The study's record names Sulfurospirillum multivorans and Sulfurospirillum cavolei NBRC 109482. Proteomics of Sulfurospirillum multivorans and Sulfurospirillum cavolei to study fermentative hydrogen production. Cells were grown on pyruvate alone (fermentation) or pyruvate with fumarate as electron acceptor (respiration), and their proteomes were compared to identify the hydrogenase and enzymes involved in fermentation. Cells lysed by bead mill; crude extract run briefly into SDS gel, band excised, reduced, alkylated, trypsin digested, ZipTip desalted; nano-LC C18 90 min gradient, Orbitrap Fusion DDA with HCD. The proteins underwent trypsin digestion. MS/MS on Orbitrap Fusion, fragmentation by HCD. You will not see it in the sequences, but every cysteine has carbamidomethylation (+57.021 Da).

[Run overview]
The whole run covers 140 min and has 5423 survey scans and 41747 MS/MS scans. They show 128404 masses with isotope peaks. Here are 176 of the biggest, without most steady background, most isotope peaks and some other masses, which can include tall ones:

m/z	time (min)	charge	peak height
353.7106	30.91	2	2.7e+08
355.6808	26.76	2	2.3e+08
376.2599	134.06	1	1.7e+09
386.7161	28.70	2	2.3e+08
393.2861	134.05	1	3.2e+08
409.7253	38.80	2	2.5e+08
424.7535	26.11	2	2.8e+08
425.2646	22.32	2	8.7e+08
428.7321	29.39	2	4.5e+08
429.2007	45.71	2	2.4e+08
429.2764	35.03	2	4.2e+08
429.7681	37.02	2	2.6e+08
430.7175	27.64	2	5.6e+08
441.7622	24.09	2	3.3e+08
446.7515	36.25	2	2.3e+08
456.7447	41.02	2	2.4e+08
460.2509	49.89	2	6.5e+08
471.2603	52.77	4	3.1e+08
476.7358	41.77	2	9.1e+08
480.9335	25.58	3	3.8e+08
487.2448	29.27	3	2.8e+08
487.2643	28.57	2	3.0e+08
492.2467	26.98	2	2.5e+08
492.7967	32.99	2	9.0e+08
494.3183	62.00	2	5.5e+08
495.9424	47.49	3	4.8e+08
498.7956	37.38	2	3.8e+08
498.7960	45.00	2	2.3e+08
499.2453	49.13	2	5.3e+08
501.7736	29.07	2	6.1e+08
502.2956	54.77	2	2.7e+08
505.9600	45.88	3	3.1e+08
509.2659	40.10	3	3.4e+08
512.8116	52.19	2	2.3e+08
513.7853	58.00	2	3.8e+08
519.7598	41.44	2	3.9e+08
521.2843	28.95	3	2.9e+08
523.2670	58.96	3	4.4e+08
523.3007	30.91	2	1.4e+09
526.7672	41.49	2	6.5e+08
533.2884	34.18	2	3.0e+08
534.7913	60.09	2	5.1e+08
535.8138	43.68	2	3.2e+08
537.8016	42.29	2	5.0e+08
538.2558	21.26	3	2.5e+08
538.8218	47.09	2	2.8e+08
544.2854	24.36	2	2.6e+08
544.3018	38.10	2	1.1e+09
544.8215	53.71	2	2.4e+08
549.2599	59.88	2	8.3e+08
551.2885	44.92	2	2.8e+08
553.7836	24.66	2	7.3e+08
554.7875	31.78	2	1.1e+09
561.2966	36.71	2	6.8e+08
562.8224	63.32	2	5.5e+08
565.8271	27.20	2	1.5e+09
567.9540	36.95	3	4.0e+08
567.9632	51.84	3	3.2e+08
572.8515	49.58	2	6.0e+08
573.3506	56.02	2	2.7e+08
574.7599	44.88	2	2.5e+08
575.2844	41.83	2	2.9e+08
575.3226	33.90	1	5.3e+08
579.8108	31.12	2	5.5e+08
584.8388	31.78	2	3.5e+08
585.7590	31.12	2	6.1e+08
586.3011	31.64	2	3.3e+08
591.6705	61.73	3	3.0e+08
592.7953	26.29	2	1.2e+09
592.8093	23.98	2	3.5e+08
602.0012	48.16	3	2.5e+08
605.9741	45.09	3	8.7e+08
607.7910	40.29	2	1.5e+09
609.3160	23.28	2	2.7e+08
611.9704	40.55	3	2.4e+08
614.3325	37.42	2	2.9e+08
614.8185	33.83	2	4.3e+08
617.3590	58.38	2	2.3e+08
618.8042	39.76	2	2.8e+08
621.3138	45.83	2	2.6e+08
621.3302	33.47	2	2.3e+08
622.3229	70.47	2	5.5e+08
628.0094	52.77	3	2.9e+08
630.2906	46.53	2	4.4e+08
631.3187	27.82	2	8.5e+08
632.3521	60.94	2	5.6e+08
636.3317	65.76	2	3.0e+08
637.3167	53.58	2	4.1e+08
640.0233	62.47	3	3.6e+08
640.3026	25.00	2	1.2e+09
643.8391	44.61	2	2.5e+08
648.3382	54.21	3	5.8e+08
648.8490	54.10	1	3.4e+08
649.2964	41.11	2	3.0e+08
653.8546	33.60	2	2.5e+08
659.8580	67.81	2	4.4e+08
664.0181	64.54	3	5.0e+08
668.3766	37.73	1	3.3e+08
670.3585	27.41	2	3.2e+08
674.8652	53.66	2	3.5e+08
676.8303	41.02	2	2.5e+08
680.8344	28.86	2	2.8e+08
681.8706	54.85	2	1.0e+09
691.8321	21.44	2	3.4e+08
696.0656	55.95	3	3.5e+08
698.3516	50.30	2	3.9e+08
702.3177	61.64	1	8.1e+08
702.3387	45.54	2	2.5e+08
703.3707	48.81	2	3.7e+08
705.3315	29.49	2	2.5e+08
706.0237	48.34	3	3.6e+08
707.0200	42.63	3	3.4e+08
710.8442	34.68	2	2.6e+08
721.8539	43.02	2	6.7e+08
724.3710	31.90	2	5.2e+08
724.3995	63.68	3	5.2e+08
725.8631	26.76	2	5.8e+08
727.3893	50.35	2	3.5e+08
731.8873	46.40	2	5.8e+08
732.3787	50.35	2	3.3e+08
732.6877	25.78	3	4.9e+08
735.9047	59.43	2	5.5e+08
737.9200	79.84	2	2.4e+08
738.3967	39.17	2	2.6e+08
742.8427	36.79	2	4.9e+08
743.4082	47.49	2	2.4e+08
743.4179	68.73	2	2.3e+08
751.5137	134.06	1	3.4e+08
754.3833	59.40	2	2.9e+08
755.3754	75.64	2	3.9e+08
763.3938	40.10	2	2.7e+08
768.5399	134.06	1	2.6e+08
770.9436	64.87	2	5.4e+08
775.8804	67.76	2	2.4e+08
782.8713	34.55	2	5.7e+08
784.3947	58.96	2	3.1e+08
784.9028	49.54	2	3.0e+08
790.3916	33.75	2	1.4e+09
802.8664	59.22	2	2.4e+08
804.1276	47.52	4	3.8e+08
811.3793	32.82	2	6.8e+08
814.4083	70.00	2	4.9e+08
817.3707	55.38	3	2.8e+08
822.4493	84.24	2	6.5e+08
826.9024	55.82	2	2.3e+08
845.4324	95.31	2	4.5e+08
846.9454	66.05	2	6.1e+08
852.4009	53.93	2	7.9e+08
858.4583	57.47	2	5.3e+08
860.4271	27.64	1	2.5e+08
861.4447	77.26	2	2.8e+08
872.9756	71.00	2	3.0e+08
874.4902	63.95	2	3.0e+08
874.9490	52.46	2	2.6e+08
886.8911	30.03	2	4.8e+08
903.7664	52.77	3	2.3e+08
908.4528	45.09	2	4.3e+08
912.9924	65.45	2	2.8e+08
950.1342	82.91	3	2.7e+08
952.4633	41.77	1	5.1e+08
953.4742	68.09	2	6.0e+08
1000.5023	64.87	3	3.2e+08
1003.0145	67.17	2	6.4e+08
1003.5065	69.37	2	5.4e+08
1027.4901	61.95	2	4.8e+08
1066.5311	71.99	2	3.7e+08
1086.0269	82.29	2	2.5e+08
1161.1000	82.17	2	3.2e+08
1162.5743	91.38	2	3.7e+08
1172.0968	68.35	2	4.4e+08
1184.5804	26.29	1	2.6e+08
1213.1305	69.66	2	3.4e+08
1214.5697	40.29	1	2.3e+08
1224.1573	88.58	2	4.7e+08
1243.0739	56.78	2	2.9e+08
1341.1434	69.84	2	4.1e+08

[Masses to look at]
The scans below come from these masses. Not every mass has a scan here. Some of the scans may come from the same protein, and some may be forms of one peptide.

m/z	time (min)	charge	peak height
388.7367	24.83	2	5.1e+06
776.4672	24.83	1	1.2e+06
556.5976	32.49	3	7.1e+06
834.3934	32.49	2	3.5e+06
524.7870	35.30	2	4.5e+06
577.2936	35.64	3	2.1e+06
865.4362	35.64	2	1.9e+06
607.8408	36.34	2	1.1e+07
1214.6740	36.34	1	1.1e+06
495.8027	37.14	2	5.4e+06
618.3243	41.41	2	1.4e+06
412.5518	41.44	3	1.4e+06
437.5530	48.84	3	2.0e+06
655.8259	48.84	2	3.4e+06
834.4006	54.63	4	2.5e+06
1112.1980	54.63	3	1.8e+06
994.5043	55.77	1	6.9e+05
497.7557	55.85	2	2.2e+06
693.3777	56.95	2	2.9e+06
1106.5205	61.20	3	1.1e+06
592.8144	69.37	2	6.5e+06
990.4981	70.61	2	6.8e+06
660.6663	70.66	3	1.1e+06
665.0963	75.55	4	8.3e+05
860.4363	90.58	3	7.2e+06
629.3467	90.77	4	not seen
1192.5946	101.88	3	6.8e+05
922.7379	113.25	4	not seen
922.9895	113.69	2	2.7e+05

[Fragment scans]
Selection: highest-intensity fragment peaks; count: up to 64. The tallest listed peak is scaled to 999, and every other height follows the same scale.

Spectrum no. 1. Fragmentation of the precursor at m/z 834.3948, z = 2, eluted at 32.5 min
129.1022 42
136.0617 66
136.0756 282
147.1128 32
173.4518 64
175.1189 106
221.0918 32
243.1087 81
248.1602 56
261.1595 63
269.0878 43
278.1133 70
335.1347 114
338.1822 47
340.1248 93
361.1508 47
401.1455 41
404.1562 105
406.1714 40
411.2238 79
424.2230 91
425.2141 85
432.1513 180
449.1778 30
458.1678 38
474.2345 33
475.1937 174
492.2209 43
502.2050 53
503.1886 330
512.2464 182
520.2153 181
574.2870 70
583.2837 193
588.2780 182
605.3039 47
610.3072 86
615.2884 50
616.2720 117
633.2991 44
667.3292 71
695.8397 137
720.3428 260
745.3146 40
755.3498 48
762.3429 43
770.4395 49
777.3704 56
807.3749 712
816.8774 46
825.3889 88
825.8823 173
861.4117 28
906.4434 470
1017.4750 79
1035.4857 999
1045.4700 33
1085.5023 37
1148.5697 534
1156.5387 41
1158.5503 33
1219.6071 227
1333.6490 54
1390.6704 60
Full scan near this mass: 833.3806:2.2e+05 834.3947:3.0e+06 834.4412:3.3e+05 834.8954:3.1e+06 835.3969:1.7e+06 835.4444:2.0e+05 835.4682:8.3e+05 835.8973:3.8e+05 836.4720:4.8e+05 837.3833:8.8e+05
Peaks accounted for: {"y1": 175.12, "y2": 338.18, "y3": 425.21, "y4": 512.25, "y5": 583.28, "y6": 720.34, "y7": 807.37, "y8": 906.44, "y9": 1035.49, "y10": 1148.57, "y11": 1219.61, "y11 2+": 610.31, "y12": 1333.65, "y12 2+": 667.33, "y13": 1390.67, "y13 2+": 695.84, "y14 2+": 777.37, "b3": 278.11, "b4": 335.13, "b5": 449.18, "b6": 520.22, "b7": 633.30, "b8": 762.34, "b9": 861.41, "b11": 1085.50, "b12": 1156.54, "y9-H2O": 1017.48, "b5-NH3": 432.15, "b6-H2O": 502.21, "b6-NH3": 503.19, "b7-H2O": 615.29, "b7-NH3": 616.27, "b8-NH3": 745.31, "a6": 492.22, "a7": 605.30, "parent-H2O 2+": 825.39, "parent-NH3 2+": 825.88, "int(GY)": 221.09, "int(GNA)": 243.11, "int(YGNA)": 406.17, "Y immonium": 136.08}
What it could be:
1) GGYGNAIEVSHASSYR (99%)
Protein: Metalloprotease (SMUL_2227, A0AA86E027)

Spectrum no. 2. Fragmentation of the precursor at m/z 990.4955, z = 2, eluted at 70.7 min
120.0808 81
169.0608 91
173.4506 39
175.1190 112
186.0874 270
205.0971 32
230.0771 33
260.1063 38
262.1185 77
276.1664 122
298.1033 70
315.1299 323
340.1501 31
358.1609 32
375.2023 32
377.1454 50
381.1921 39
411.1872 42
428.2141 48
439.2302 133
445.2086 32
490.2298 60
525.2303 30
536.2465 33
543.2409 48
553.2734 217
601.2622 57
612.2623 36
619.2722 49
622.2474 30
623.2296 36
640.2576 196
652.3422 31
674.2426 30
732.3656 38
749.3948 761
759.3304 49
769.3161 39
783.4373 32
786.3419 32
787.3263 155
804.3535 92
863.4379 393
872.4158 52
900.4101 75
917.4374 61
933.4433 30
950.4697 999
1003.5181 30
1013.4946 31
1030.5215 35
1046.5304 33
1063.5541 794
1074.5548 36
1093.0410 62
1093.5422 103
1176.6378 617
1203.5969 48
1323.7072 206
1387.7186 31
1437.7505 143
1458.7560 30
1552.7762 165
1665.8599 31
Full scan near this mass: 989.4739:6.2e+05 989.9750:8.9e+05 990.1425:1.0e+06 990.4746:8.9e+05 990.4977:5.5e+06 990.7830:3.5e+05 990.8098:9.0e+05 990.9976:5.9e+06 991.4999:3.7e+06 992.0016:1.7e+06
Peaks accounted for: {"y1": 175.12, "y2": 276.17, "y3": 439.23, "y4": 553.27, "y5": 652.34, "y6": 749.39, "y7": 863.44, "y8": 950.47, "y9": 1063.55, "y10": 1176.64, "y11": 1323.71, "y12": 1437.75, "y13": 1552.78, "y14": 1665.86, "b2": 186.09, "b3": 315.13, "b4": 428.21, "b5": 543.24, "b7": 804.35, "b8": 917.44, "b9": 1030.52, "y4-NH3": 536.25, "y6-NH3": 732.37, "y8-NH3": 933.44, "y9-NH3": 1046.53, "b2-NH3": 169.06, "b3-NH3": 298.10, "b4-NH3": 411.19, "b5-H2O": 525.23, "b6-NH3": 640.26, "b7-H2O": 786.34, "b7-NH3": 787.33, "b8-NH3": 900.41, "b9-NH3": 1013.49, "int(DN)": 230.08, "int(NF)": 262.12, "int(ELD-H2O)": 340.15, "int(ELD)": 358.16, "int(NFL)": 375.20, "int(DNF)": 377.15, "int(LDNF)": 490.23, "F immonium": 120.08}
What it could be:
1) GQELDNFLLSNPVNYTR (99%)
Protein: Metalloprotease (SMUL_2227, A0AA86E027)

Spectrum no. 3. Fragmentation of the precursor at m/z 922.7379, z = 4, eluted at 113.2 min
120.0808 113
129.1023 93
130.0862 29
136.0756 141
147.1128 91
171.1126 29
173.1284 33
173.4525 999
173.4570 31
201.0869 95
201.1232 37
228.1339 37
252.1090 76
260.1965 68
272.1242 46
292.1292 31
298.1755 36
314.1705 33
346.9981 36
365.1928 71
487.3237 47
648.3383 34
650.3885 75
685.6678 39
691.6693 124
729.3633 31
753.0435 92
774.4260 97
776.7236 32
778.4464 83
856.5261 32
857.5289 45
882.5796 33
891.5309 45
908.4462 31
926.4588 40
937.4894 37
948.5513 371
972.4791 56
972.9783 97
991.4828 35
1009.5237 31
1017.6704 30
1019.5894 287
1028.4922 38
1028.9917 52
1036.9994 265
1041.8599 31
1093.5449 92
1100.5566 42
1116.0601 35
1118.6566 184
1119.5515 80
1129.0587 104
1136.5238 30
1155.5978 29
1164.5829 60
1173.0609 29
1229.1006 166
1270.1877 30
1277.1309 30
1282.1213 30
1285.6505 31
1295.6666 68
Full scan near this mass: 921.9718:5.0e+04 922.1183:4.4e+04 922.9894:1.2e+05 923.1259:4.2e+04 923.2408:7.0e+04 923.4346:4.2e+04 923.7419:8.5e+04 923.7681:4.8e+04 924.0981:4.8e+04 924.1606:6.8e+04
Peaks accounted for: {"y1": 147.11, "y2": 260.20, "y4": 487.32, "y5": 650.39, "y6": 778.45, "y7": 891.53, "y8": 948.55, "y9": 1019.59, "y10": 1118.66, "b2": 252.11, "b3": 365.19, "b7": 774.43, "b8": 937.49, "b9": 1100.56, "b15 2+": 908.45, "b16 2+": 972.48, "b17 2+": 1037.00, "b17 3+": 691.67, "b18 2+": 1093.54, "b18 3+": 729.36, "b19 2+": 1129.06, "b19 3+": 753.04, "b20 2+": 1164.58, "b20 3+": 776.72, "b21 2+": 1229.10, "b22 2+": 1285.65, "y1-H2O": 129.10, "y1-NH3": 130.09, "b17-NH3 2+": 1028.49, "b22-NH3 2+": 1277.13, "int(VA)": 171.11, "int(AE)": 201.09, "int(QV)": 228.13, "int(AAE)": 272.12, "int(QY)": 292.13, "int(ELA)": 314.17, "Y immonium": 136.08, "b16 2+ 13C": 972.98, "b17-NH3 2+ 13C": 1028.99}
What it could be:
1) NHLPQAIYYTLDKEEQELAAEIVAGIQYQVLK (99%)
Protein: Metalloprotease (SMUL_2227, A0AA86E027)

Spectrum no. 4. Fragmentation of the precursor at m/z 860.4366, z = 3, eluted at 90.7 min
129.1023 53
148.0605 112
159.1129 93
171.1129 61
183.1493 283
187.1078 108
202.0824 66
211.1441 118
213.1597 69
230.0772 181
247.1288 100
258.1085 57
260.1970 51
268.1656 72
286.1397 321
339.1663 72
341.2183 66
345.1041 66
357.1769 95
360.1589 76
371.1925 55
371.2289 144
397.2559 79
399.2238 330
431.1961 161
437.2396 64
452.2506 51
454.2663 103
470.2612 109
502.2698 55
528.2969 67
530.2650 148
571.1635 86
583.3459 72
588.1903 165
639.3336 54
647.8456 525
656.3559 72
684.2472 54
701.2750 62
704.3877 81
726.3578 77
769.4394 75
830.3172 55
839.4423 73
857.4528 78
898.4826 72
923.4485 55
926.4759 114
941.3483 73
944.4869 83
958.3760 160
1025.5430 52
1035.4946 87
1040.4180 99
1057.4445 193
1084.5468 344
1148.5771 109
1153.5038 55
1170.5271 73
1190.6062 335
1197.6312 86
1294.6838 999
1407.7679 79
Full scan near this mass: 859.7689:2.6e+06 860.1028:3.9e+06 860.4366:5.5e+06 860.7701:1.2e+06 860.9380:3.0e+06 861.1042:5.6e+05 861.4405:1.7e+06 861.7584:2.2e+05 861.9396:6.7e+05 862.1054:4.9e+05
Peaks accounted for: {"y2": 260.20, "y3": 397.26, "y4": 528.30, "y5": 656.36, "y6": 769.44, "y7": 898.48, "y9": 1084.55, "y10": 1197.63, "y11": 1294.68, "y11 2+": 647.85, "y12": 1407.77, "y12 2+": 704.39, "b2": 230.08, "b3": 345.10, "b5": 588.19, "b6": 701.28, "b7": 830.32, "b8": 958.38, "b9": 1057.44, "b10": 1170.53, "y1-H2O": 129.10, "y5-NH3": 639.33, "b5-NH3": 571.16, "b6-NH3": 684.25, "b8-NH3": 941.35, "b9-NH3": 1040.42, "b10-NH3": 1153.50, "a2": 202.08, "int(IG)": 171.11, "int(IP-CO)": 183.15, "int(IP)": 211.14, "int(VL)": 213.16, "int(EQ)": 258.11, "int(PIG)": 268.17, "int(NEL-H2O)": 339.17, "int(QVL)": 341.22, "int(NEL)": 357.18, "int(LEQ)": 371.19, "int(LEQV)": 470.26}
What it could be:
1) NDDNELEQVLIPIGEELQMHLK with an M+2 precursor (99%)
Protein: Metalloprotease (SMUL_2227, A0AA86E027)

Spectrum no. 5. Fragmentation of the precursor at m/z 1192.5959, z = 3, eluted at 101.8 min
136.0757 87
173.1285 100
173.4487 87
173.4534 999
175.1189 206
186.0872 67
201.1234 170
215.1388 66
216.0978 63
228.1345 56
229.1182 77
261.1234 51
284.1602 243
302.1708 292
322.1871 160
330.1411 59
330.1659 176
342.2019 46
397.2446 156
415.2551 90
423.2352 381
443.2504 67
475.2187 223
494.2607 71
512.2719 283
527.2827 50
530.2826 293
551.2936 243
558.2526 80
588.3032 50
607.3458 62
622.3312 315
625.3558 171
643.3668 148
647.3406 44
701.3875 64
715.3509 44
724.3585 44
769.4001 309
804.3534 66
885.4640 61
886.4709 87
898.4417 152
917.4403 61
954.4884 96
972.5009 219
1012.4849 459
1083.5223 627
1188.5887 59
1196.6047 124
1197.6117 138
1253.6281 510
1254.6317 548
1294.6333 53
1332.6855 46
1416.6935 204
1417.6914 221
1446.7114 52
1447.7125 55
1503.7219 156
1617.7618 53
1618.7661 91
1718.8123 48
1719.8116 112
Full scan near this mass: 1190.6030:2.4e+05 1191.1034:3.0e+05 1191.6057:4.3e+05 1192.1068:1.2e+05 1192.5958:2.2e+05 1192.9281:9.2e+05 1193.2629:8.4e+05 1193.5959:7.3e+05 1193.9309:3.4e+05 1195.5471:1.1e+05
Peaks accounted for: {"y1": 175.12, "y2": 322.19, "y3": 423.24, "y4": 551.29, "y5": 622.33, "y6": 769.40, "y7": 898.44, "y8": 1012.48, "y9": 1083.52, "y10": 1196.60, "y11": 1253.63, "y12": 1416.69, "y13": 1503.72, "y14": 1617.76, "y15": 1718.81, "b2": 201.12, "b3": 302.17, "b4": 415.26, "b5": 530.28, "b6": 643.37, "b8": 885.46, "b9": 972.50, "b13": 1446.71, "b3-H2O": 284.16, "b4-H2O": 397.24, "b5-H2O": 512.27, "b6-H2O": 625.36, "b9-H2O": 954.49, "a2": 173.13, "int(NA)": 186.09, "int(LT)": 215.14, "int(TN)": 216.10, "int(LN)": 228.13, "int(ID)": 229.12, "int(PY)": 261.12, "int(QNS)": 330.14, "int(TID)": 330.17, "int(IDI)": 342.20, "int(LTID)": 443.25, "int(PYVD)": 475.22, "int(PYVDI)": 588.30, "int(PYVDIL)": 701.39, "Y immonium": 136.08, "y10 13C": 1197.61, "y11 13C": 1254.63, "y12 13C": 1417.69, "b13 13C": 1447.71, "y14 13C": 1618.77}
What it could be:
1) SLTIDIQNSPYVDILNATNSYGLANEFAQTFR (99%)
Protein: Metalloprotease (SMUL_2227, A0AA86E027)

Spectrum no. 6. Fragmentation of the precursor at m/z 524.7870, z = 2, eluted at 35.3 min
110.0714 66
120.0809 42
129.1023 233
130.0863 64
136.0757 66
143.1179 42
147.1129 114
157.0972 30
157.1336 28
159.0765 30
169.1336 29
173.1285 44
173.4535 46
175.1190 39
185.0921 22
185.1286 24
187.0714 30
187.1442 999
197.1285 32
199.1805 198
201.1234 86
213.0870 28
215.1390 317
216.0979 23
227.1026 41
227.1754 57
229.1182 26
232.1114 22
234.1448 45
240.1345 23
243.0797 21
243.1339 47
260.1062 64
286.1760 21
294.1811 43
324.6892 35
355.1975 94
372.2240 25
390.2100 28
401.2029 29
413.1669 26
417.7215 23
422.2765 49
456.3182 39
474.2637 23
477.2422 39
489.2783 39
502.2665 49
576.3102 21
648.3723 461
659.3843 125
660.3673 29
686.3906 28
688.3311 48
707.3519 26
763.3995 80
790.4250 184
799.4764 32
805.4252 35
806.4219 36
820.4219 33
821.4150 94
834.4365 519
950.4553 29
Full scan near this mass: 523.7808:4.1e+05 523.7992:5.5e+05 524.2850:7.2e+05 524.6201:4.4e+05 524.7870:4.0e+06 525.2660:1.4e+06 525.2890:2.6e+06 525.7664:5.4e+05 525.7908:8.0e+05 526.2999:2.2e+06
Peaks accounted for: {"y1": 147.11, "y2": 294.18, "y7": 834.44, "y7 2+": 417.72, "y8 2+": 474.26, "b2": 215.14, "y1-H2O": 129.10, "y1-NH3": 130.09, "b2-H2O": 197.13, "a2": 187.14, "int(PS-CO)": 157.10, "int(SL-CO)": 173.13, "int(PS)": 185.09, "int(SL)": 201.12, "int(EP)": 227.10, "int(LE)": 243.13, "F immonium": 120.08}
What it could be:
1) TLEPSLNFK (40%)
Protein: Uncharacterized protein (SMUL_1884, A0AA86AME9), if the peptide is right

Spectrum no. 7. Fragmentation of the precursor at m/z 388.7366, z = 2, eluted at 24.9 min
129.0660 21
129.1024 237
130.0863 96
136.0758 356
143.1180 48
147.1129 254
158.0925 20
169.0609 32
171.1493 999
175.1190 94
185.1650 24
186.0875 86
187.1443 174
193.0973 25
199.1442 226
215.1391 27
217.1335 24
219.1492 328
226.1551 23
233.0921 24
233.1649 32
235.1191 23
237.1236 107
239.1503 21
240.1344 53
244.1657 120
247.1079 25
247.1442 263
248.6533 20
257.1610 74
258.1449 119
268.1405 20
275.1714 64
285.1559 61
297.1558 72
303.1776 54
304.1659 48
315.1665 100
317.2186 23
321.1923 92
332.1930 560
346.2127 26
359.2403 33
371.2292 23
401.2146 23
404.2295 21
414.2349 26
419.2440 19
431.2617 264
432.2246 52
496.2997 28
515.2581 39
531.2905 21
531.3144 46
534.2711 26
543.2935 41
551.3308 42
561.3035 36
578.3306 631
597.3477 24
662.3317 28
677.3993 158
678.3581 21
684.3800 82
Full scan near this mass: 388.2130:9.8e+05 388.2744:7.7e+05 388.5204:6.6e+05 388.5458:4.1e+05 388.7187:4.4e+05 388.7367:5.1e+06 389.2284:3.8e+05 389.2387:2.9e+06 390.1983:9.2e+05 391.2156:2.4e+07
Peaks accounted for: {"y1": 147.11, "y2": 275.17, "y3": 332.19, "y4": 431.26, "y5": 578.33, "y6": 677.40, "b2": 199.14, "b3": 346.21, "y1-H2O": 129.10, "y1-NH3": 130.09, "y2-H2O": 257.16, "y2-NH3": 258.14, "y3-NH3": 315.17, "y4-NH3": 414.23, "y5-NH3": 561.30, "a2": 171.15, "int(GQ-CO)": 158.09, "int(GQ)": 186.09, "int(VF-CO)": 219.15, "int(VF)": 247.14, "int(VGQ)": 285.16, "int(FVG)": 304.17, "int(FVGQ)": 432.22}
What it could be:
1) VVFVGQK (99%)
Protein: Metalloprotease (SMUL_2227, A0AA86E027)

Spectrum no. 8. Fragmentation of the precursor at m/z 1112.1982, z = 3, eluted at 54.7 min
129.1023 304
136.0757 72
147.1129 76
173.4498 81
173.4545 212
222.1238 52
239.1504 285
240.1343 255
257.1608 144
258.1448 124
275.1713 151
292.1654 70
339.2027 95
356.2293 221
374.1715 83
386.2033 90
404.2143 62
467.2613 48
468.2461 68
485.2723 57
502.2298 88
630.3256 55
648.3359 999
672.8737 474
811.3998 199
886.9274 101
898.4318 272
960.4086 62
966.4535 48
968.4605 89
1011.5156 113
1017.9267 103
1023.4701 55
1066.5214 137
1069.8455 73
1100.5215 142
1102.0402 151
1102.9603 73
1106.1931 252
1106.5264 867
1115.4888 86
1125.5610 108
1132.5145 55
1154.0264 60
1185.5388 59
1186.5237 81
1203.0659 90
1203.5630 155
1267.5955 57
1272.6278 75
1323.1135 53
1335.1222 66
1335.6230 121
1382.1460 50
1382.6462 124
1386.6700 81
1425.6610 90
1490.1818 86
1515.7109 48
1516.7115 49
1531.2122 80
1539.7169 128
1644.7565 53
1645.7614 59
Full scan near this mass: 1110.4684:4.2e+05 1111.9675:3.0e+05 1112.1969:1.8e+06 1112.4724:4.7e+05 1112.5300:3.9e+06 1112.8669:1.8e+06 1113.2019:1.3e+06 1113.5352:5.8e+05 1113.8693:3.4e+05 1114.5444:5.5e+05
Peaks accounted for: {"y1": 147.11, "y2": 275.17, "y3": 404.21, "y5": 648.34, "y6": 811.40, "y7": 898.43, "y8": 1011.52, "y9": 1125.56, "y10": 1272.63, "y11": 1386.67, "y12": 1515.71, "y13": 1644.76, "y14 2+": 886.93, "y15 2+": 968.46, "y17 2+": 1066.52, "y18 2+": 1102.04, "y20 2+": 1203.07, "y21 2+": 1267.60, "y23 2+": 1382.15, "y24 2+": 1425.66, "y25 2+": 1490.18, "y26 2+": 1539.72, "b2": 257.16, "b3": 356.23, "b4": 485.27, "b10": 1132.51, "y1-H2O": 129.10, "y2-NH3": 258.14, "y3-H2O": 386.20, "y5-H2O": 630.33, "y22-NH3 2+": 1323.11, "y26-NH3 2+": 1531.21, "b2-H2O": 239.15, "b2-NH3": 240.13, "b3-NH3": 339.20, "b4-H2O": 467.26, "b4-NH3": 468.25, "b10-NH3": 1115.49, "b11-H2O": 1185.54, "b11-NH3": 1186.52, "b13-NH3": 1382.65, "b17-NH3 2+": 966.45, "b18-NH3 2+": 1023.47, "b20-NH3 2+": 1154.03, "b23-H2O 2+": 1335.12, "b23-NH3 2+": 1335.62, "parent-H2O 3+": 1106.19, "parent-NH3 3+": 1106.53, "int(YK)": 292.17, "int(PFE)": 374.17, "int(PFEQ)": 502.23, "Y immonium": 136.08, "y20 2+ 13C": 1203.56, "y12 13C": 1516.71, "y13 13C": 1645.76}
What it could be:
1) QKVESTQESDAPVYKEENFNLSYPFEQK (99%)
Protein: Metalloprotease (SMUL_2227, A0AA86E027)

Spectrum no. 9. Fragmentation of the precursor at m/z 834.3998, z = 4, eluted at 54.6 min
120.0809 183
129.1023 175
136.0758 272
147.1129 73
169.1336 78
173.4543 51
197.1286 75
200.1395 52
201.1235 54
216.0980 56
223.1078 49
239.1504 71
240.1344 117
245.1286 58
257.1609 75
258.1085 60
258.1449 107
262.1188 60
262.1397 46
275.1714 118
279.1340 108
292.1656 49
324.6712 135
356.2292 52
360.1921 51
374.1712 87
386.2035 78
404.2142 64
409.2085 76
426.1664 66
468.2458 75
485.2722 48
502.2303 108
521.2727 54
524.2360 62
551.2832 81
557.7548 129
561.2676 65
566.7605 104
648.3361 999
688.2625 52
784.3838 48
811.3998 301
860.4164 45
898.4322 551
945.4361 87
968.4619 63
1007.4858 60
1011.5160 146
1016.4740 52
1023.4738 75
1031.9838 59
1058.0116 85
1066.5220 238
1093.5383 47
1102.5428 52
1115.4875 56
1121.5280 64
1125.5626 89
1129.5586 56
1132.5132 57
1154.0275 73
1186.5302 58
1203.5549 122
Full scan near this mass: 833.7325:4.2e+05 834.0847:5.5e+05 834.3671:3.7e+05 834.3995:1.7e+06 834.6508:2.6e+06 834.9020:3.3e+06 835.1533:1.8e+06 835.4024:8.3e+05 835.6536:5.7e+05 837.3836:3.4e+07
Same neutral mass as scan 8, at another charge and at about the same time. Shared peaks include scan 8's y3, y5, y6, y7, y8, y9, y15 2+ and y17 2+.
Peaks accounted for: {"y1": 147.11, "y2": 275.17, "y3": 404.21, "y4": 551.28, "y5": 648.34, "y5 2+": 324.67, "y6": 811.40, "y7": 898.43, "y8": 1011.52, "y9": 1125.56, "y15 2+": 968.46, "y17 2+": 1066.52, "b2": 257.16, "b3": 356.23, "b4": 485.27, "b10": 1132.51, "b10 2+": 566.76, "b11": 1203.55, "b18 2+": 1031.98, "y1-H2O": 129.10, "y2-NH3": 258.14, "y3-H2O": 386.20, "y17-NH3 2+": 1058.01, "b2-H2O": 239.15, "b2-NH3": 240.13, "b2-H2O 2+": 120.08, "b4-NH3": 468.25, "b7-NH3": 784.38, "b10-NH3": 1115.49, "b10-H2O 2+": 557.75, "b11-NH3": 1186.53, "b18-NH3 2+": 1023.47, "b20-NH3 2+": 1154.03, "int(PV-CO)": 169.13, "int(PV)": 197.13, "int(LS)": 201.12, "int(PF)": 245.13, "int(QE)": 258.11, "int(NF)": 262.12, "int(YK)": 292.17, "int(PVY)": 360.19, "int(PFE)": 374.17, "int(PFEQ)": 502.23, "Y immonium": 136.08}
What it could be:
1) QKVESTQESDAPVYKEENFNLSYPFEQK (99%)
Protein: Metalloprotease (SMUL_2227, A0AA86E027)

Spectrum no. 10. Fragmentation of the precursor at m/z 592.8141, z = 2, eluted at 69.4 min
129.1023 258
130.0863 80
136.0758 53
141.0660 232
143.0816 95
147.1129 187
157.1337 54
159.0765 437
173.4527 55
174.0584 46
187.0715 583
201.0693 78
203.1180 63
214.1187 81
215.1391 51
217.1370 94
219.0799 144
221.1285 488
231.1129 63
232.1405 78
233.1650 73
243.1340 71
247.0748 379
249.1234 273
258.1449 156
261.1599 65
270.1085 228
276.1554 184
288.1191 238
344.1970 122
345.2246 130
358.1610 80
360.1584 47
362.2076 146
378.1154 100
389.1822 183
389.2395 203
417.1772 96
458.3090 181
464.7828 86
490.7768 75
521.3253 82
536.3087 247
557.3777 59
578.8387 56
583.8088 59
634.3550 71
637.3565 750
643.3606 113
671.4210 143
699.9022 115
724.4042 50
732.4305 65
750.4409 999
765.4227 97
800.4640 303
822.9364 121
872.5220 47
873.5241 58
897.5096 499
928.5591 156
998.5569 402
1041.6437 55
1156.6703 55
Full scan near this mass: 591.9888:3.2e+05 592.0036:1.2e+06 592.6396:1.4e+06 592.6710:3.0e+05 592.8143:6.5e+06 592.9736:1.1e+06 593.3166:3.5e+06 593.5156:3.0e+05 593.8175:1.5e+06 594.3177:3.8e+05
Peaks accounted for: {"y1": 147.11, "y2": 276.16, "y3": 389.24, "y4": 536.31, "y5": 637.36, "y6": 750.44, "y7": 897.51, "y8": 998.56, "b2": 187.07, "b3": 288.12, "y1-H2O": 129.10, "y1-NH3": 130.09, "y2-H2O": 258.14, "y6-H2O": 732.43, "y8-H2O 2+": 490.78, "b3-H2O": 270.11, "b4-H2O": 417.18, "a2": 159.08, "parent-H2O 2+": 583.81, "int(LT)": 215.14, "int(TF-CO)": 221.13, "int(TF-H2O)": 231.11, "int(FL-CO)": 233.17, "int(LE)": 243.13, "int(TF)": 249.12, "int(FL)": 261.16, "int(TFL-H2O)": 344.20, "int(TFL)": 362.21}
What it could be:
1) GETFLTFLEK (99%)
Protein: Metalloprotease (SMUL_2227, A0AA86E027)
Probable co-eluting peptide: MDMLEDLKENVILGR (3+, m/z 592.64): y2 232.14, b2 247.07, y3 345.22, b3 378.12, y4 458.31, y5 557.38, y6 671.42, y7 800.46, y8 928.56, y9 1041.64, y10 1156.67

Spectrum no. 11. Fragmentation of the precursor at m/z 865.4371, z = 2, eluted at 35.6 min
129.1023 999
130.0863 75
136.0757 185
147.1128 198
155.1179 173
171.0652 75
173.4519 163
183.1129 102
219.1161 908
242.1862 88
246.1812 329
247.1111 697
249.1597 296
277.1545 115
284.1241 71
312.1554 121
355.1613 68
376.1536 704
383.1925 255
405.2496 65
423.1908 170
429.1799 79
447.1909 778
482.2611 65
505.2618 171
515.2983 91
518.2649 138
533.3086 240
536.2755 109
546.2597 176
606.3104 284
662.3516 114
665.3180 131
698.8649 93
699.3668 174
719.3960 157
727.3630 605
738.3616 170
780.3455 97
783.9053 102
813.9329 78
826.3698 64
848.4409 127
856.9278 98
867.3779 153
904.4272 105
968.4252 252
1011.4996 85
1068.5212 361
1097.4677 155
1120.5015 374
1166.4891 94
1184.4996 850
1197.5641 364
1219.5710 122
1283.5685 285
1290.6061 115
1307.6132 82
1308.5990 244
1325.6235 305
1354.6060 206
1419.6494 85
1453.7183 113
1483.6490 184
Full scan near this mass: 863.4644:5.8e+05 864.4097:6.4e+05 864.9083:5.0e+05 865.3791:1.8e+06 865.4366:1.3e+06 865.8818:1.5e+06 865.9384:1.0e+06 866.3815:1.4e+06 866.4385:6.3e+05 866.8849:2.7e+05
Peaks accounted for: {"y1": 147.11, "y2": 246.18, "y5": 505.26, "y6": 606.31, "y7": 719.40, "y8": 848.44, "y9": 1011.50, "y10": 1068.52, "y11": 1197.56, "y12": 1325.62, "y13": 1453.72, "y13 2+": 727.36, "y14 2+": 783.91, "b2": 277.15, "b3": 405.25, "b4": 533.31, "b5": 662.35, "y1-H2O": 129.10, "y1-NH3": 130.09, "y12-H2O": 1307.61, "y12-NH3": 1308.60, "b4-H2O": 515.30, "a2": 249.16, "parent-NH3 2+": 856.93, "Y immonium": 136.08}
What it could be:
1) YLKQEGYEITGSDVK (99%)
Protein: UDP-N-acetylmuramate--L-alanine ligase (murC, A0AA86AJP9)
Probable co-eluting peptide: M[Oxidation]VEAVSETSDELM[Oxidation]EK (2+, m/z 865.38): b2 247.11, b3 376.15, y3 423.19, b4 447.19, y4 536.28, b5 546.26, y5 665.32, y6 780.35, y7 867.38, y8 968.43, y9 1097.47, y10 1184.50, y11 1283.57, y12 1354.61, y13 1483.65

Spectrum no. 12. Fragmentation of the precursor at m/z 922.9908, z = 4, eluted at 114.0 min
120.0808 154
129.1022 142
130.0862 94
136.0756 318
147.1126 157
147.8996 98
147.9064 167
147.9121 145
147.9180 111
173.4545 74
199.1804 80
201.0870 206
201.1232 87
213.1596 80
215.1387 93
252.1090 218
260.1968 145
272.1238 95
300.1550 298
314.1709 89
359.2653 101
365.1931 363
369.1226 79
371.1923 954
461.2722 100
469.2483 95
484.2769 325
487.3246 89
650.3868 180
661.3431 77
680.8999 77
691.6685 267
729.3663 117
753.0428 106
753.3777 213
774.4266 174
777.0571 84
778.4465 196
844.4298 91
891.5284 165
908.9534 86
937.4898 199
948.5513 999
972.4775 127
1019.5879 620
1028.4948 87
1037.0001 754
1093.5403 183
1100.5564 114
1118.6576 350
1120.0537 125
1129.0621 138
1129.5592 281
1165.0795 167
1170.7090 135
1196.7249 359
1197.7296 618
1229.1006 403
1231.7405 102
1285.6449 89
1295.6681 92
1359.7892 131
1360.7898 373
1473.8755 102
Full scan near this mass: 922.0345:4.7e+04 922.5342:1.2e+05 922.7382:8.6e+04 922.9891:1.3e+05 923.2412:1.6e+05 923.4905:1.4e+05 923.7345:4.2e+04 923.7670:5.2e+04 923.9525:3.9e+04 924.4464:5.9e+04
Peaks accounted for: {"y1": 147.11, "y2": 260.20, "y3": 359.27, "y4": 487.32, "y5": 650.39, "y6": 778.45, "y7": 891.53, "y8": 948.55, "y9": 1019.59, "y10": 1118.66, "y11": 1231.74, "y12": 1360.79, "y12 2+": 680.90, "b2": 252.11, "b3": 365.19, "b6": 661.34, "b7": 774.43, "b8": 937.49, "b8 2+": 469.25, "b9": 1100.56, "b16 2+": 972.48, "b17 2+": 1037.00, "b17 3+": 691.67, "b18 2+": 1093.54, "b18 3+": 729.37, "b19 2+": 1129.06, "b19 3+": 753.04, "b21 2+": 1229.10, "b22 2+": 1285.64, "y1-H2O": 129.10, "y1-NH3": 130.09, "b17-NH3 2+": 1028.49, "b19-H2O 2+": 1120.05, "int(AE)": 201.09, "int(IV)": 213.16, "int(TL)": 215.14, "int(AAE)": 272.12, "int(ELA)": 314.17, "int(QEL)": 371.19, "Y immonium": 136.08, "b19 3+ 13C": 753.38, "b19 2+ 13C": 1129.56}
What it could be:
1) NHLPQAIYYTLDKEEQELAAEIVAGIQYQVLK with an M+1 precursor (99%)
Protein: Metalloprotease (SMUL_2227, A0AA86E027)

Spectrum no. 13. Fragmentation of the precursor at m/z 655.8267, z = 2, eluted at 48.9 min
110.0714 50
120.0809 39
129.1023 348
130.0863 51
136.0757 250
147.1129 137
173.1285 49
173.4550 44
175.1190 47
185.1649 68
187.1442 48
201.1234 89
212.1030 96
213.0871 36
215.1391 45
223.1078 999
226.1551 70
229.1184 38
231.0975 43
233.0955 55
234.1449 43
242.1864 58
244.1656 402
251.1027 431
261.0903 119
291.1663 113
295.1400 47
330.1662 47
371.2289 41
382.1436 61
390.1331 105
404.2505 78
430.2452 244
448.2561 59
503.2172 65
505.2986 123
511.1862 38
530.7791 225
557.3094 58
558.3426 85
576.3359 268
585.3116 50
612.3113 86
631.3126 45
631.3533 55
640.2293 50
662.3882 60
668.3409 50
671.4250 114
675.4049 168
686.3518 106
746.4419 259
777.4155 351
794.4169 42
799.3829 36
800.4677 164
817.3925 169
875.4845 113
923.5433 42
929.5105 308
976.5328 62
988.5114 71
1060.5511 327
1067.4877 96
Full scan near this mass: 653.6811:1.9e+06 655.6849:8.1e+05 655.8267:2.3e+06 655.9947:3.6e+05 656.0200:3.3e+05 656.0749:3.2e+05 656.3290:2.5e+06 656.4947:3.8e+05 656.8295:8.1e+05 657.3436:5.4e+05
Peaks accounted for: {"y1": 147.11, "y2": 244.17, "y3": 430.25, "y4": 558.34, "y5": 671.43, "y6": 800.47, "y7": 929.51, "y8": 1060.55, "y8 2+": 530.78, "y9 2+": 612.31, "b2": 251.10, "b3": 382.14, "b4": 511.19, "b5": 640.23, "b8": 1067.49, "y1-H2O": 129.10, "y1-NH3": 130.09, "y2-H2O": 226.16, "b2-H2O": 233.10, "a2": 223.11, "int(LK)": 242.19, "int(ME)": 261.09, "int(ELK)": 371.23, "int(MEE)": 390.13, "int(MEEL)": 503.22, "int(ELKW)": 557.31, "Y immonium": 136.08}
What it could be:
1) SYMEELKWPK (99%)
Protein: Metalloprotease (SMUL_2227, A0AA86E027)

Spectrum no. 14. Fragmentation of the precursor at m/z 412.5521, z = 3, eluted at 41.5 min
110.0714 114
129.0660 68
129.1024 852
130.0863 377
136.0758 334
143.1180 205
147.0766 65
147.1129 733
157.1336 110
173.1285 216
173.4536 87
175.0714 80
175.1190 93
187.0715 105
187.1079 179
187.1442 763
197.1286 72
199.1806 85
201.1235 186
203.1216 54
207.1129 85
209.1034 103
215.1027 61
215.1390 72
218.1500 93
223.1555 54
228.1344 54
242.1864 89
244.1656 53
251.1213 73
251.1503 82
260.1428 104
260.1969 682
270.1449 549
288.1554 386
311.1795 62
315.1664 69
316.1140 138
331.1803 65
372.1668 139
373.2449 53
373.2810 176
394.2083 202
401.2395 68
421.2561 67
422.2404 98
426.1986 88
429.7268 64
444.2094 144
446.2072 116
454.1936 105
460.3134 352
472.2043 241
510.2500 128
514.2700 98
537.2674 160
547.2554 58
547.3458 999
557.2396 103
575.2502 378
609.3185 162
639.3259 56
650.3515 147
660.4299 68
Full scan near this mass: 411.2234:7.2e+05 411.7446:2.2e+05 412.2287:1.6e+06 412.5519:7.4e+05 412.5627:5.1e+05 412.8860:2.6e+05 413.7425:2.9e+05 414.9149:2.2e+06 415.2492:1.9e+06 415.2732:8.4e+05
Peaks accounted for: {"y1": 147.11, "y2": 218.15, "y4": 422.24, "y5": 537.27, "y6": 650.35, "y7 2+": 394.21, "y8 2+": 429.73, "b2": 215.14, "y1-H2O": 129.10, "y1-NH3": 130.09, "y2-NH3": 201.12, "b2-H2O": 197.13, "a2": 187.14, "int(YAH)": 372.17, "H immonium": 110.07, "Y immonium": 136.08}
What it could be:
1) TLYAHLN[Deamidated]GFAK (99%)
Protein: Metalloprotease (SMUL_2227, A0AA86E027)

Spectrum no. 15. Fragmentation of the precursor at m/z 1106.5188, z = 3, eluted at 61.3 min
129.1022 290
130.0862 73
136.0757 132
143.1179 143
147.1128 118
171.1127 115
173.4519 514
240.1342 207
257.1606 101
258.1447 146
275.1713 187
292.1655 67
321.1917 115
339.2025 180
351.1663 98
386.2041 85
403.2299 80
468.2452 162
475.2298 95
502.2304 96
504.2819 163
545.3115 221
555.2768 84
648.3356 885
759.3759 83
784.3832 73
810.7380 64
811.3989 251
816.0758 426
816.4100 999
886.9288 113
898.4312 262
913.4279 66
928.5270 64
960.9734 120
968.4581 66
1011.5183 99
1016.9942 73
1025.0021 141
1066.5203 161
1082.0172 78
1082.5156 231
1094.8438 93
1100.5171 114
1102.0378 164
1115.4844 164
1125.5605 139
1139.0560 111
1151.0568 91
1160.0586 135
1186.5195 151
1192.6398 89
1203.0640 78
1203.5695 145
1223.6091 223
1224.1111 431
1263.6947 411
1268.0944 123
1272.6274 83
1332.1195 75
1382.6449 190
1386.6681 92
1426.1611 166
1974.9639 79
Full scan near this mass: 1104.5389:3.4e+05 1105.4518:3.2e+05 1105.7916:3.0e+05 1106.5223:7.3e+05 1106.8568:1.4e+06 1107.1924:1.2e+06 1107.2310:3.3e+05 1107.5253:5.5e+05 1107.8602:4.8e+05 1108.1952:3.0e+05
Relative to scan 9, the neutral mass is about 17.04 Da lighter. Recurring here: scan 9's y2, y5, y6, y7, y8, y9, y15 2+ and y17 2+. Moved by the same mass: scan 9's b3 to 339.20, b4 to 468.25, b10 to 1115.48, b11 to 1186.52.
Peaks accounted for: {"y1": 147.11, "y2": 275.17, "y5": 648.34, "y6": 811.40, "y7": 898.43, "y8": 1011.52, "y9": 1125.56, "y10": 1272.63, "y11": 1386.67, "y14 2+": 886.93, "y15 2+": 968.46, "y17 2+": 1066.52, "y18 2+": 1102.04, "y20 2+": 1203.06, "b2": 240.13, "b3": 339.20, "b4": 468.25, "b5": 555.28, "b7": 784.38, "b8": 913.43, "b10": 1115.48, "b11": 1186.52, "b13": 1382.64, "y1-H2O": 129.10, "y1-NH3": 130.09, "y2-H2O": 257.16, "y2-NH3": 258.14, "y3-H2O": 386.20, "b3-H2O": 321.19, "parent-H2O 3+": 1100.52, "int(YK)": 292.17, "int(PFEQ)": 502.23, "Y immonium": 136.08, "y20 2+ 13C": 1203.57}
What it could be:
1) [Gln->pyro-Glu]-QKVESTQESDAPVYKEENFNLSYPFEQK (99%)
Protein: Metalloprotease (SMUL_2227, A0AA86E027)

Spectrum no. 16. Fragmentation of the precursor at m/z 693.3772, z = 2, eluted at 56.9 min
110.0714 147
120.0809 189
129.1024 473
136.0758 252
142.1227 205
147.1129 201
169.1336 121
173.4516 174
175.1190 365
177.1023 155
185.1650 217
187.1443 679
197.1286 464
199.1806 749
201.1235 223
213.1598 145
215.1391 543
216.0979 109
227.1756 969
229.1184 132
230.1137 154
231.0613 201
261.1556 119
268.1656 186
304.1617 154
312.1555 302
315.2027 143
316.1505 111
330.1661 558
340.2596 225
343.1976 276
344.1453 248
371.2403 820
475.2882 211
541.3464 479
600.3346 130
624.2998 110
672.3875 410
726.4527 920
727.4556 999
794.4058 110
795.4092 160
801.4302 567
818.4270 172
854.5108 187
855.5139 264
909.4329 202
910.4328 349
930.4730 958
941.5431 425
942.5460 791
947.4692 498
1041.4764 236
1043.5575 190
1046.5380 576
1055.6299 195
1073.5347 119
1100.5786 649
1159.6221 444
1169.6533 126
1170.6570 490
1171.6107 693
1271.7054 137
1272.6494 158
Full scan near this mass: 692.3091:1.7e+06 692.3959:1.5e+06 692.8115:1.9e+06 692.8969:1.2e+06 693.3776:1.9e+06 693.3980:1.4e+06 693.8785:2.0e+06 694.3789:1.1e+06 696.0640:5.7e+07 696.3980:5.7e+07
Peaks accounted for: {"y1": 175.12, "y3": 371.24, "y5": 541.35, "y6": 672.39, "y7": 801.43, "y8": 930.47, "y9": 1043.56, "y10": 1100.58, "y11": 1171.61, "b2": 215.14, "b4": 343.20, "b2-H2O": 197.13, "b3-H2O": 268.17, "a2": 187.14, "a4": 315.20, "int(TAG)": 230.11}
What it could be:
1) ITAGLEEMGIPVR (99%)
Protein: UDP-N-acetylmuramate--L-alanine ligase (murC, A0AA86AJP9)

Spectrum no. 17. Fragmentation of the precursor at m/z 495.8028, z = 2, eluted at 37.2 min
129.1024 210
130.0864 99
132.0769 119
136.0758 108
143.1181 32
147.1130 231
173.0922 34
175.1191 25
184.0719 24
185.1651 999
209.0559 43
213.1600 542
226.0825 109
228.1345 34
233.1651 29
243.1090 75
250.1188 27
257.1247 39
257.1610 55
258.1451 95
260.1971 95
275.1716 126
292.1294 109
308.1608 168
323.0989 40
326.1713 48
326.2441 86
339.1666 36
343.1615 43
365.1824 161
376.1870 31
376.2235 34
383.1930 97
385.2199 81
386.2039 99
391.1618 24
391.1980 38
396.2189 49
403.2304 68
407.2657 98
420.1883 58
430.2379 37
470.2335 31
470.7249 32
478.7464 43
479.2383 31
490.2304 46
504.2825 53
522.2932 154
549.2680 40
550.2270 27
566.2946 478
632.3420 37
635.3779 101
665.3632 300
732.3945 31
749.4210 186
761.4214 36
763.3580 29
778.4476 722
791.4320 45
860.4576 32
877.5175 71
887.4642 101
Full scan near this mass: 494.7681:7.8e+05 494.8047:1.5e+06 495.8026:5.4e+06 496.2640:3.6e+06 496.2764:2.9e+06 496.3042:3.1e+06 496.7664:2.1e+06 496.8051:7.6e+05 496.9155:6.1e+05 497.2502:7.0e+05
Peaks accounted for: {"y1": 147.11, "y2": 275.17, "y3": 403.23, "y4": 566.29, "y5": 665.36, "y6": 778.45, "y7": 877.52, "b2": 213.16, "b3": 326.24, "y1-H2O": 129.10, "y1-NH3": 130.09, "y2-H2O": 257.16, "y2-NH3": 258.15, "y3-H2O": 385.22, "y3-NH3": 386.20, "y4-NH3": 549.27, "y6-NH3": 761.42, "a2": 185.17, "int(QQ)": 257.12, "int(YQ)": 292.13, "int(LVY)": 376.22, "int(VYQ)": 391.20, "int(YQQ)": 420.19, "int(LVYQ)": 504.28, "Y immonium": 136.08}
What it could be:
1) LVLVYQQK (99%)
Protein: Metalloprotease (SMUL_2227, A0AA86E027)
Probable co-eluting peptide: NQNIDFIK (2+, m/z 496.26): b2 243.11, y2 260.20, y3 407.27, b4 470.23, y4 522.29, y5 635.38, y6 749.42

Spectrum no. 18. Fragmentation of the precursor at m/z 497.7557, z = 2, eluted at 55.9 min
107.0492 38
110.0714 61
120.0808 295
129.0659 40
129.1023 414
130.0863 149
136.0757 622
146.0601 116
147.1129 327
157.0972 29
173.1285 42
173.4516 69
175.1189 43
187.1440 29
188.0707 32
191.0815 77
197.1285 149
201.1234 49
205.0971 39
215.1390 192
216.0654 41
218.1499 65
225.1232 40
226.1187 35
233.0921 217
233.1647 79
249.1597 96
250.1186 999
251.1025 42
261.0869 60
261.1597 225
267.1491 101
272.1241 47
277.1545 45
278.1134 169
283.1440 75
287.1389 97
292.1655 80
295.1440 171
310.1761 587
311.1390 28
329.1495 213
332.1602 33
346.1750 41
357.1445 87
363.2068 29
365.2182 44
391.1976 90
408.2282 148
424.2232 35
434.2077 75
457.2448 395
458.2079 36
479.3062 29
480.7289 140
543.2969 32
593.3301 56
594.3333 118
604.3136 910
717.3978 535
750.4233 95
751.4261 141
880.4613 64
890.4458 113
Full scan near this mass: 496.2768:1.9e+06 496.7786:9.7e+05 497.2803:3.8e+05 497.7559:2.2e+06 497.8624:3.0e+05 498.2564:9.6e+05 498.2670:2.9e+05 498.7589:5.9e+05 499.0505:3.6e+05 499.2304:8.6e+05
Peaks accounted for: {"y1": 147.11, "y2": 310.18, "y3": 457.24, "y4": 604.31, "y5": 717.40, "y6": 880.46, "b2": 278.11, "b3": 391.20, "y1-H2O": 129.10, "y1-NH3": 130.09, "y2-H2O": 292.17, "b2-NH3": 261.09, "a2": 250.12, "a3": 363.21, "int(IF-CO)": 233.16, "int(YI-CO)": 249.16, "int(IF)": 261.16, "int(FF-CO)": 267.15, "int(YI)": 277.15, "int(FY-CO)": 283.14, "int(FF)": 295.14, "int(FY)": 311.14, "int(IFF)": 408.23, "int(YIF)": 424.22, "int(FFY)": 458.21, "F immonium": 120.08, "Y immonium": 136.08}
What it could be:
1) NYIFFYK (99%)
Protein: Metalloprotease (SMUL_2227, A0AA86E027)

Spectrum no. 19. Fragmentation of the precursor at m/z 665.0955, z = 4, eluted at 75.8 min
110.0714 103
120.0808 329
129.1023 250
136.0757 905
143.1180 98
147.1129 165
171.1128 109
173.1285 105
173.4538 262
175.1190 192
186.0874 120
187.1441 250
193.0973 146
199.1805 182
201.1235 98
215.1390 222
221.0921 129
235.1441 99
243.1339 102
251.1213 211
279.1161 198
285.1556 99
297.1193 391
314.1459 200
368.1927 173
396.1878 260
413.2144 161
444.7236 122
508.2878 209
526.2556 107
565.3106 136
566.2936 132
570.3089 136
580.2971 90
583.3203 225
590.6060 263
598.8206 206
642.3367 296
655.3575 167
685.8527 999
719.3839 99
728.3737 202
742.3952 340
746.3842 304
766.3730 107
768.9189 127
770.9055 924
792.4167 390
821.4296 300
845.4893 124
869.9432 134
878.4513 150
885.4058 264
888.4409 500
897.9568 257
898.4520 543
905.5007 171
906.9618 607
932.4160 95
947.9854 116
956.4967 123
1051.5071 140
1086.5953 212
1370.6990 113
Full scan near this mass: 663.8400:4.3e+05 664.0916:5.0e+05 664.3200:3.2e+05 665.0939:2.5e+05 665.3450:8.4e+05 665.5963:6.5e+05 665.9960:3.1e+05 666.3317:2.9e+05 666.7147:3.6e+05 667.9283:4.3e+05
Peaks accounted for: {"y1": 175.12, "y4": 508.29, "y5": 655.36, "y6": 792.42, "y7": 905.50, "y9 2+": 570.31, "y10 2+": 598.82, "y11 2+": 642.34, "y12": 1370.70, "y12 2+": 685.85, "y13 2+": 742.40, "y14 2+": 770.91, "y15 2+": 821.43, "y16 2+": 878.45, "y17 2+": 906.96, "y18 2+": 956.50, "b2": 186.09, "b3": 314.15, "b4": 413.21, "b6": 583.32, "b7": 746.38, "y16-NH3 2+": 869.94, "y17-H2O 2+": 897.96, "y17-NH3 2+": 898.45, "y18-NH3 2+": 947.99, "b3-NH3": 297.12, "b4-NH3": 396.19, "b6-H2O": 565.31, "b6-NH3": 566.29, "b7-H2O": 728.37, "int(IG-CO)": 143.12, "int(IG)": 171.11, "int(LS-CO)": 173.13, "int(GY-CO)": 193.10, "int(LS)": 201.12, "int(GY)": 221.09, "int(GQV)": 285.16, "H immonium": 110.07, "F immonium": 120.08, "Y immonium": 136.08}
What it could be:
1) QGQVIGYVGNTGLSSGPHLHFGLYR (99%)
Protein: Metalloprotease (SMUL_2227, A0AA86E027)

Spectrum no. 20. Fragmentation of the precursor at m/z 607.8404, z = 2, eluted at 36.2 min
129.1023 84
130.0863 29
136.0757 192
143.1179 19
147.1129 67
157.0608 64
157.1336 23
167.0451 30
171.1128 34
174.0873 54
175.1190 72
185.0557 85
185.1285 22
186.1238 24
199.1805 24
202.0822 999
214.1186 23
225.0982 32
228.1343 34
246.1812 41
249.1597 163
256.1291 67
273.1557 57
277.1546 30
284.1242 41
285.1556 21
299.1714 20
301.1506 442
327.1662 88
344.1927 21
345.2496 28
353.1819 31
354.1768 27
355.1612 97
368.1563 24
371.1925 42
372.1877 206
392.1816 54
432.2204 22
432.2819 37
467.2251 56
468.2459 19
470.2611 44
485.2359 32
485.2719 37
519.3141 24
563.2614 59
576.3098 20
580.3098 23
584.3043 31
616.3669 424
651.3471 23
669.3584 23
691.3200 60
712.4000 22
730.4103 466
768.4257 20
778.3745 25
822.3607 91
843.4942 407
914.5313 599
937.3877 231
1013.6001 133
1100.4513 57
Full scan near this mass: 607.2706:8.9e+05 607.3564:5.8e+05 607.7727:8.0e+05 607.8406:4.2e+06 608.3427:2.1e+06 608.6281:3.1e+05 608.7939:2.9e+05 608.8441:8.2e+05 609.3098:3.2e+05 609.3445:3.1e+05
Peaks accounted for: {"y1": 147.11, "y2": 246.18, "y3": 345.25, "y4": 432.28, "y5": 519.31, "y6": 616.37, "y7": 730.41, "y8": 843.49, "y9": 914.53, "y10": 1013.60, "b2": 202.08, "b3": 301.15, "b4": 372.19, "b5": 485.27, "y1-H2O": 129.10, "y1-NH3": 130.09, "y7-H2O": 712.40, "b2-NH3": 185.06, "b3-NH3": 284.12, "b4-H2O": 354.18, "b4-NH3": 355.16, "b5-NH3": 468.25, "a2": 174.09, "a3": 273.16, "a4": 344.19, "int(VA-CO)": 143.12, "int(AI-CO)": 157.13, "int(VA)": 171.11, "int(AI)": 185.13, "int(NV-CO)": 186.12, "int(NV)": 214.12, "int(IN)": 228.13, "int(NVA)": 285.16, "int(AIN)": 299.17, "int(PSSV)": 371.19, "int(PSSVV)": 470.26}
What it could be:
1) SNVAINPSSVVK (99%)
Protein: Metalloprotease (SMUL_2227, A0AA86E027)
Probable co-eluting peptide: LYDMQMQER (2+, m/z 607.27): y1 175.12, b2 277.15, b3 392.18, y3 432.22, y4 563.26, y5 691.32, y6 822.36, y7 937.39, y8 1100.45

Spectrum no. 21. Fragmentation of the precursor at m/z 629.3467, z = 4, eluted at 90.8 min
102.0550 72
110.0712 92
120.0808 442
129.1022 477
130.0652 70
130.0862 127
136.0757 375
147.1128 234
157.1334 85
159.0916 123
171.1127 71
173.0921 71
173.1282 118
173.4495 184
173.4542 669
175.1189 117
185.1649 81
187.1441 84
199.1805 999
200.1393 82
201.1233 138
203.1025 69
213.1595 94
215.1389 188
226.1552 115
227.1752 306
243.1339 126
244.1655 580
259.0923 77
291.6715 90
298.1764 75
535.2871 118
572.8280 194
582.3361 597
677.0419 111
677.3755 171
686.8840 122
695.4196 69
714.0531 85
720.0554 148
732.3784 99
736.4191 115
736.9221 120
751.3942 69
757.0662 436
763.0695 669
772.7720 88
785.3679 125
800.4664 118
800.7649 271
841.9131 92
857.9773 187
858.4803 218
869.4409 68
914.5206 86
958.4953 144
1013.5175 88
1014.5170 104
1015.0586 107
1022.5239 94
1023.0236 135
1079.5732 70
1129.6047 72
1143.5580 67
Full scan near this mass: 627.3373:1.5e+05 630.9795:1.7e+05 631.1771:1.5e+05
Peaks accounted for: no ion series assigned
What it could be: unknown

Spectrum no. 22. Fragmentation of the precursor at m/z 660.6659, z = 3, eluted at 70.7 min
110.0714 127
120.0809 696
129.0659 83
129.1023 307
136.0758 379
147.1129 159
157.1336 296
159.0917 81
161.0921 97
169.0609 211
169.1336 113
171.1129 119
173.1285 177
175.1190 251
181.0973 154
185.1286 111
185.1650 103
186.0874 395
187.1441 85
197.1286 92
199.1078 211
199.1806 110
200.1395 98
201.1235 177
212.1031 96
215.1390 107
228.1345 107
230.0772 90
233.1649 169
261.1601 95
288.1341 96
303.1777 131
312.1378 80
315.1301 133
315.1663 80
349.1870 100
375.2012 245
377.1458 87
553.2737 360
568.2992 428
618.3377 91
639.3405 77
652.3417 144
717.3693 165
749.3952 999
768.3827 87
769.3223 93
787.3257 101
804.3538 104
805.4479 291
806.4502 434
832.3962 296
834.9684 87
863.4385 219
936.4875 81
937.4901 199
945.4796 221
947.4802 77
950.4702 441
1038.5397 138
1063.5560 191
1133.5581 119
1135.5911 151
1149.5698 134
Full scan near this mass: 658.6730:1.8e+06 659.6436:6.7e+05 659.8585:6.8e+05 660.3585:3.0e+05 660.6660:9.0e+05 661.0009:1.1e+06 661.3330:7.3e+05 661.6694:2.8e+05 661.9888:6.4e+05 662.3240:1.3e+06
The same neutral mass as scan 2, in a different charge state and at about the same time. The peaks in common include scan 2's b7, y1, y4, y5, y6, y7, y8 and y9.
Peaks accounted for: {"y1": 175.12, "y4": 553.27, "y5": 652.34, "y6": 749.40, "y6 2+": 375.20, "y7": 863.44, "y8": 950.47, "y9": 1063.56, "b2": 186.09, "b3": 315.13, "b7": 804.35, "y13-NH3 2+": 768.38, "b2-NH3": 169.06, "b7-NH3": 787.33, "int(PV-CO)": 169.13, "int(LS-CO)": 173.13, "int(PV)": 197.13, "int(LS)": 201.12, "int(NP)": 212.10, "int(DN)": 230.08, "int(FL-CO)": 233.16, "int(FL)": 261.16, "int(LSN)": 315.17, "int(DNF)": 377.15, "F immonium": 120.08, "Y immonium": 136.08}
What it could be:
1) GQELDNFLLSNPVNYTR (99%)
Protein: Metalloprotease (SMUL_2227, A0AA86E027)
Probable co-eluting peptide: ATGFIDWLDQR (2+, m/z 661.33): y2 303.18, y5 717.37, y6 832.40, y7 945.48, y9 1149.57

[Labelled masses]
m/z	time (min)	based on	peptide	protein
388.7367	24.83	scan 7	VVFVGQK	Metalloprotease (A0AA86E027)
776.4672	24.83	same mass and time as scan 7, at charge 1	VVFVGQK	Metalloprotease (A0AA86E027)
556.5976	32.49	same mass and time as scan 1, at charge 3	GGYGNAIEVSHASSYR	Metalloprotease (A0AA86E027)
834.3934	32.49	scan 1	GGYGNAIEVSHASSYR	Metalloprotease (A0AA86E027)
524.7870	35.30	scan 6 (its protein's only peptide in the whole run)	TLEPSLNFK (only a guess)	Uncharacterized protein (A0AA86AME9), if the peptide is right (rests on one peptide)
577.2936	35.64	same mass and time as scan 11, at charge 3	YLKQEGYEITGSDVK	murC
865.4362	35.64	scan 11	YLKQEGYEITGSDVK	murC
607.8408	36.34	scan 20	SNVAINPSSVVK	Metalloprotease (A0AA86E027)
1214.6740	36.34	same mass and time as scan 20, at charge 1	SNVAINPSSVVK	Metalloprotease (A0AA86E027)
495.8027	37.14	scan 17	LVLVYQQK	Metalloprotease (A0AA86E027)
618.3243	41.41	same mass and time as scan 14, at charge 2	TLYAHLN[Deamidated]GFAK	Metalloprotease (A0AA86E027)
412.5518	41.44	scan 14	TLYAHLN[Deamidated]GFAK	Metalloprotease (A0AA86E027)
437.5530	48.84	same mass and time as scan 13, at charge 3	SYMEELKWPK	Metalloprotease (A0AA86E027)
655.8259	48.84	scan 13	SYMEELKWPK	Metalloprotease (A0AA86E027)
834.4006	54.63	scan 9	QKVESTQESDAPVYKEENFNLSYPFEQK	Metalloprotease (A0AA86E027)
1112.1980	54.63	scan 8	QKVESTQESDAPVYKEENFNLSYPFEQK	Metalloprotease (A0AA86E027)
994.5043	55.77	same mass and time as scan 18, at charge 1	NYIFFYK	Metalloprotease (A0AA86E027)
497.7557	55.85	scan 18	NYIFFYK	Metalloprotease (A0AA86E027)
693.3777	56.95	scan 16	ITAGLEEMGIPVR	murC
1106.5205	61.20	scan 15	[Gln->pyro-Glu]-QKVESTQESDAPVYKEENFNLSYPFEQK	Metalloprotease (A0AA86E027)
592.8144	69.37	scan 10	GETFLTFLEK	Metalloprotease (A0AA86E027)
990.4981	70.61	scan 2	GQELDNFLLSNPVNYTR	Metalloprotease (A0AA86E027)
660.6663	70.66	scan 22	GQELDNFLLSNPVNYTR	Metalloprotease (A0AA86E027)
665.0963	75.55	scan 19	QGQVIGYVGNTGLSSGPHLHFGLYR	Metalloprotease (A0AA86E027)
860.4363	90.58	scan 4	NDDNELEQVLIPIGEELQMHLK with an M+2 precursor	Metalloprotease (A0AA86E027)
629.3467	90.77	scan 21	unknown	-
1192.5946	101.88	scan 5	SLTIDIQNSPYVDILNATNSYGLANEFAQTFR	Metalloprotease (A0AA86E027)
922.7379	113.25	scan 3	NHLPQAIYYTLDKEEQELAAEIVAGIQYQVLK	Metalloprotease (A0AA86E027)
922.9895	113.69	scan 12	NHLPQAIYYTLDKEEQELAAEIVAGIQYQVLK with an M+1 precursor	Metalloprotease (A0AA86E027)

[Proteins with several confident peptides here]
- Scans 1, 2, 3, 4, 5, 7, 8, 9, 10, 12, 13, 14, 15, 17, 18, 19, 20 and 22: 14 peptides of Metalloprotease (SMUL_2227, A0AA86E027). These scans cover residues 18-91, 112-143, 157-164, 188-194, 202-218, 259-292, 302-338 and 361-388 of its 390 residues.
- Scans 11 and 16: 2 peptides of UDP-N-acetylmuramate--L-alanine ligase (murC, A0AA86AJP9). These scans cover residues 20-34 and 38-50 of its 436 residues.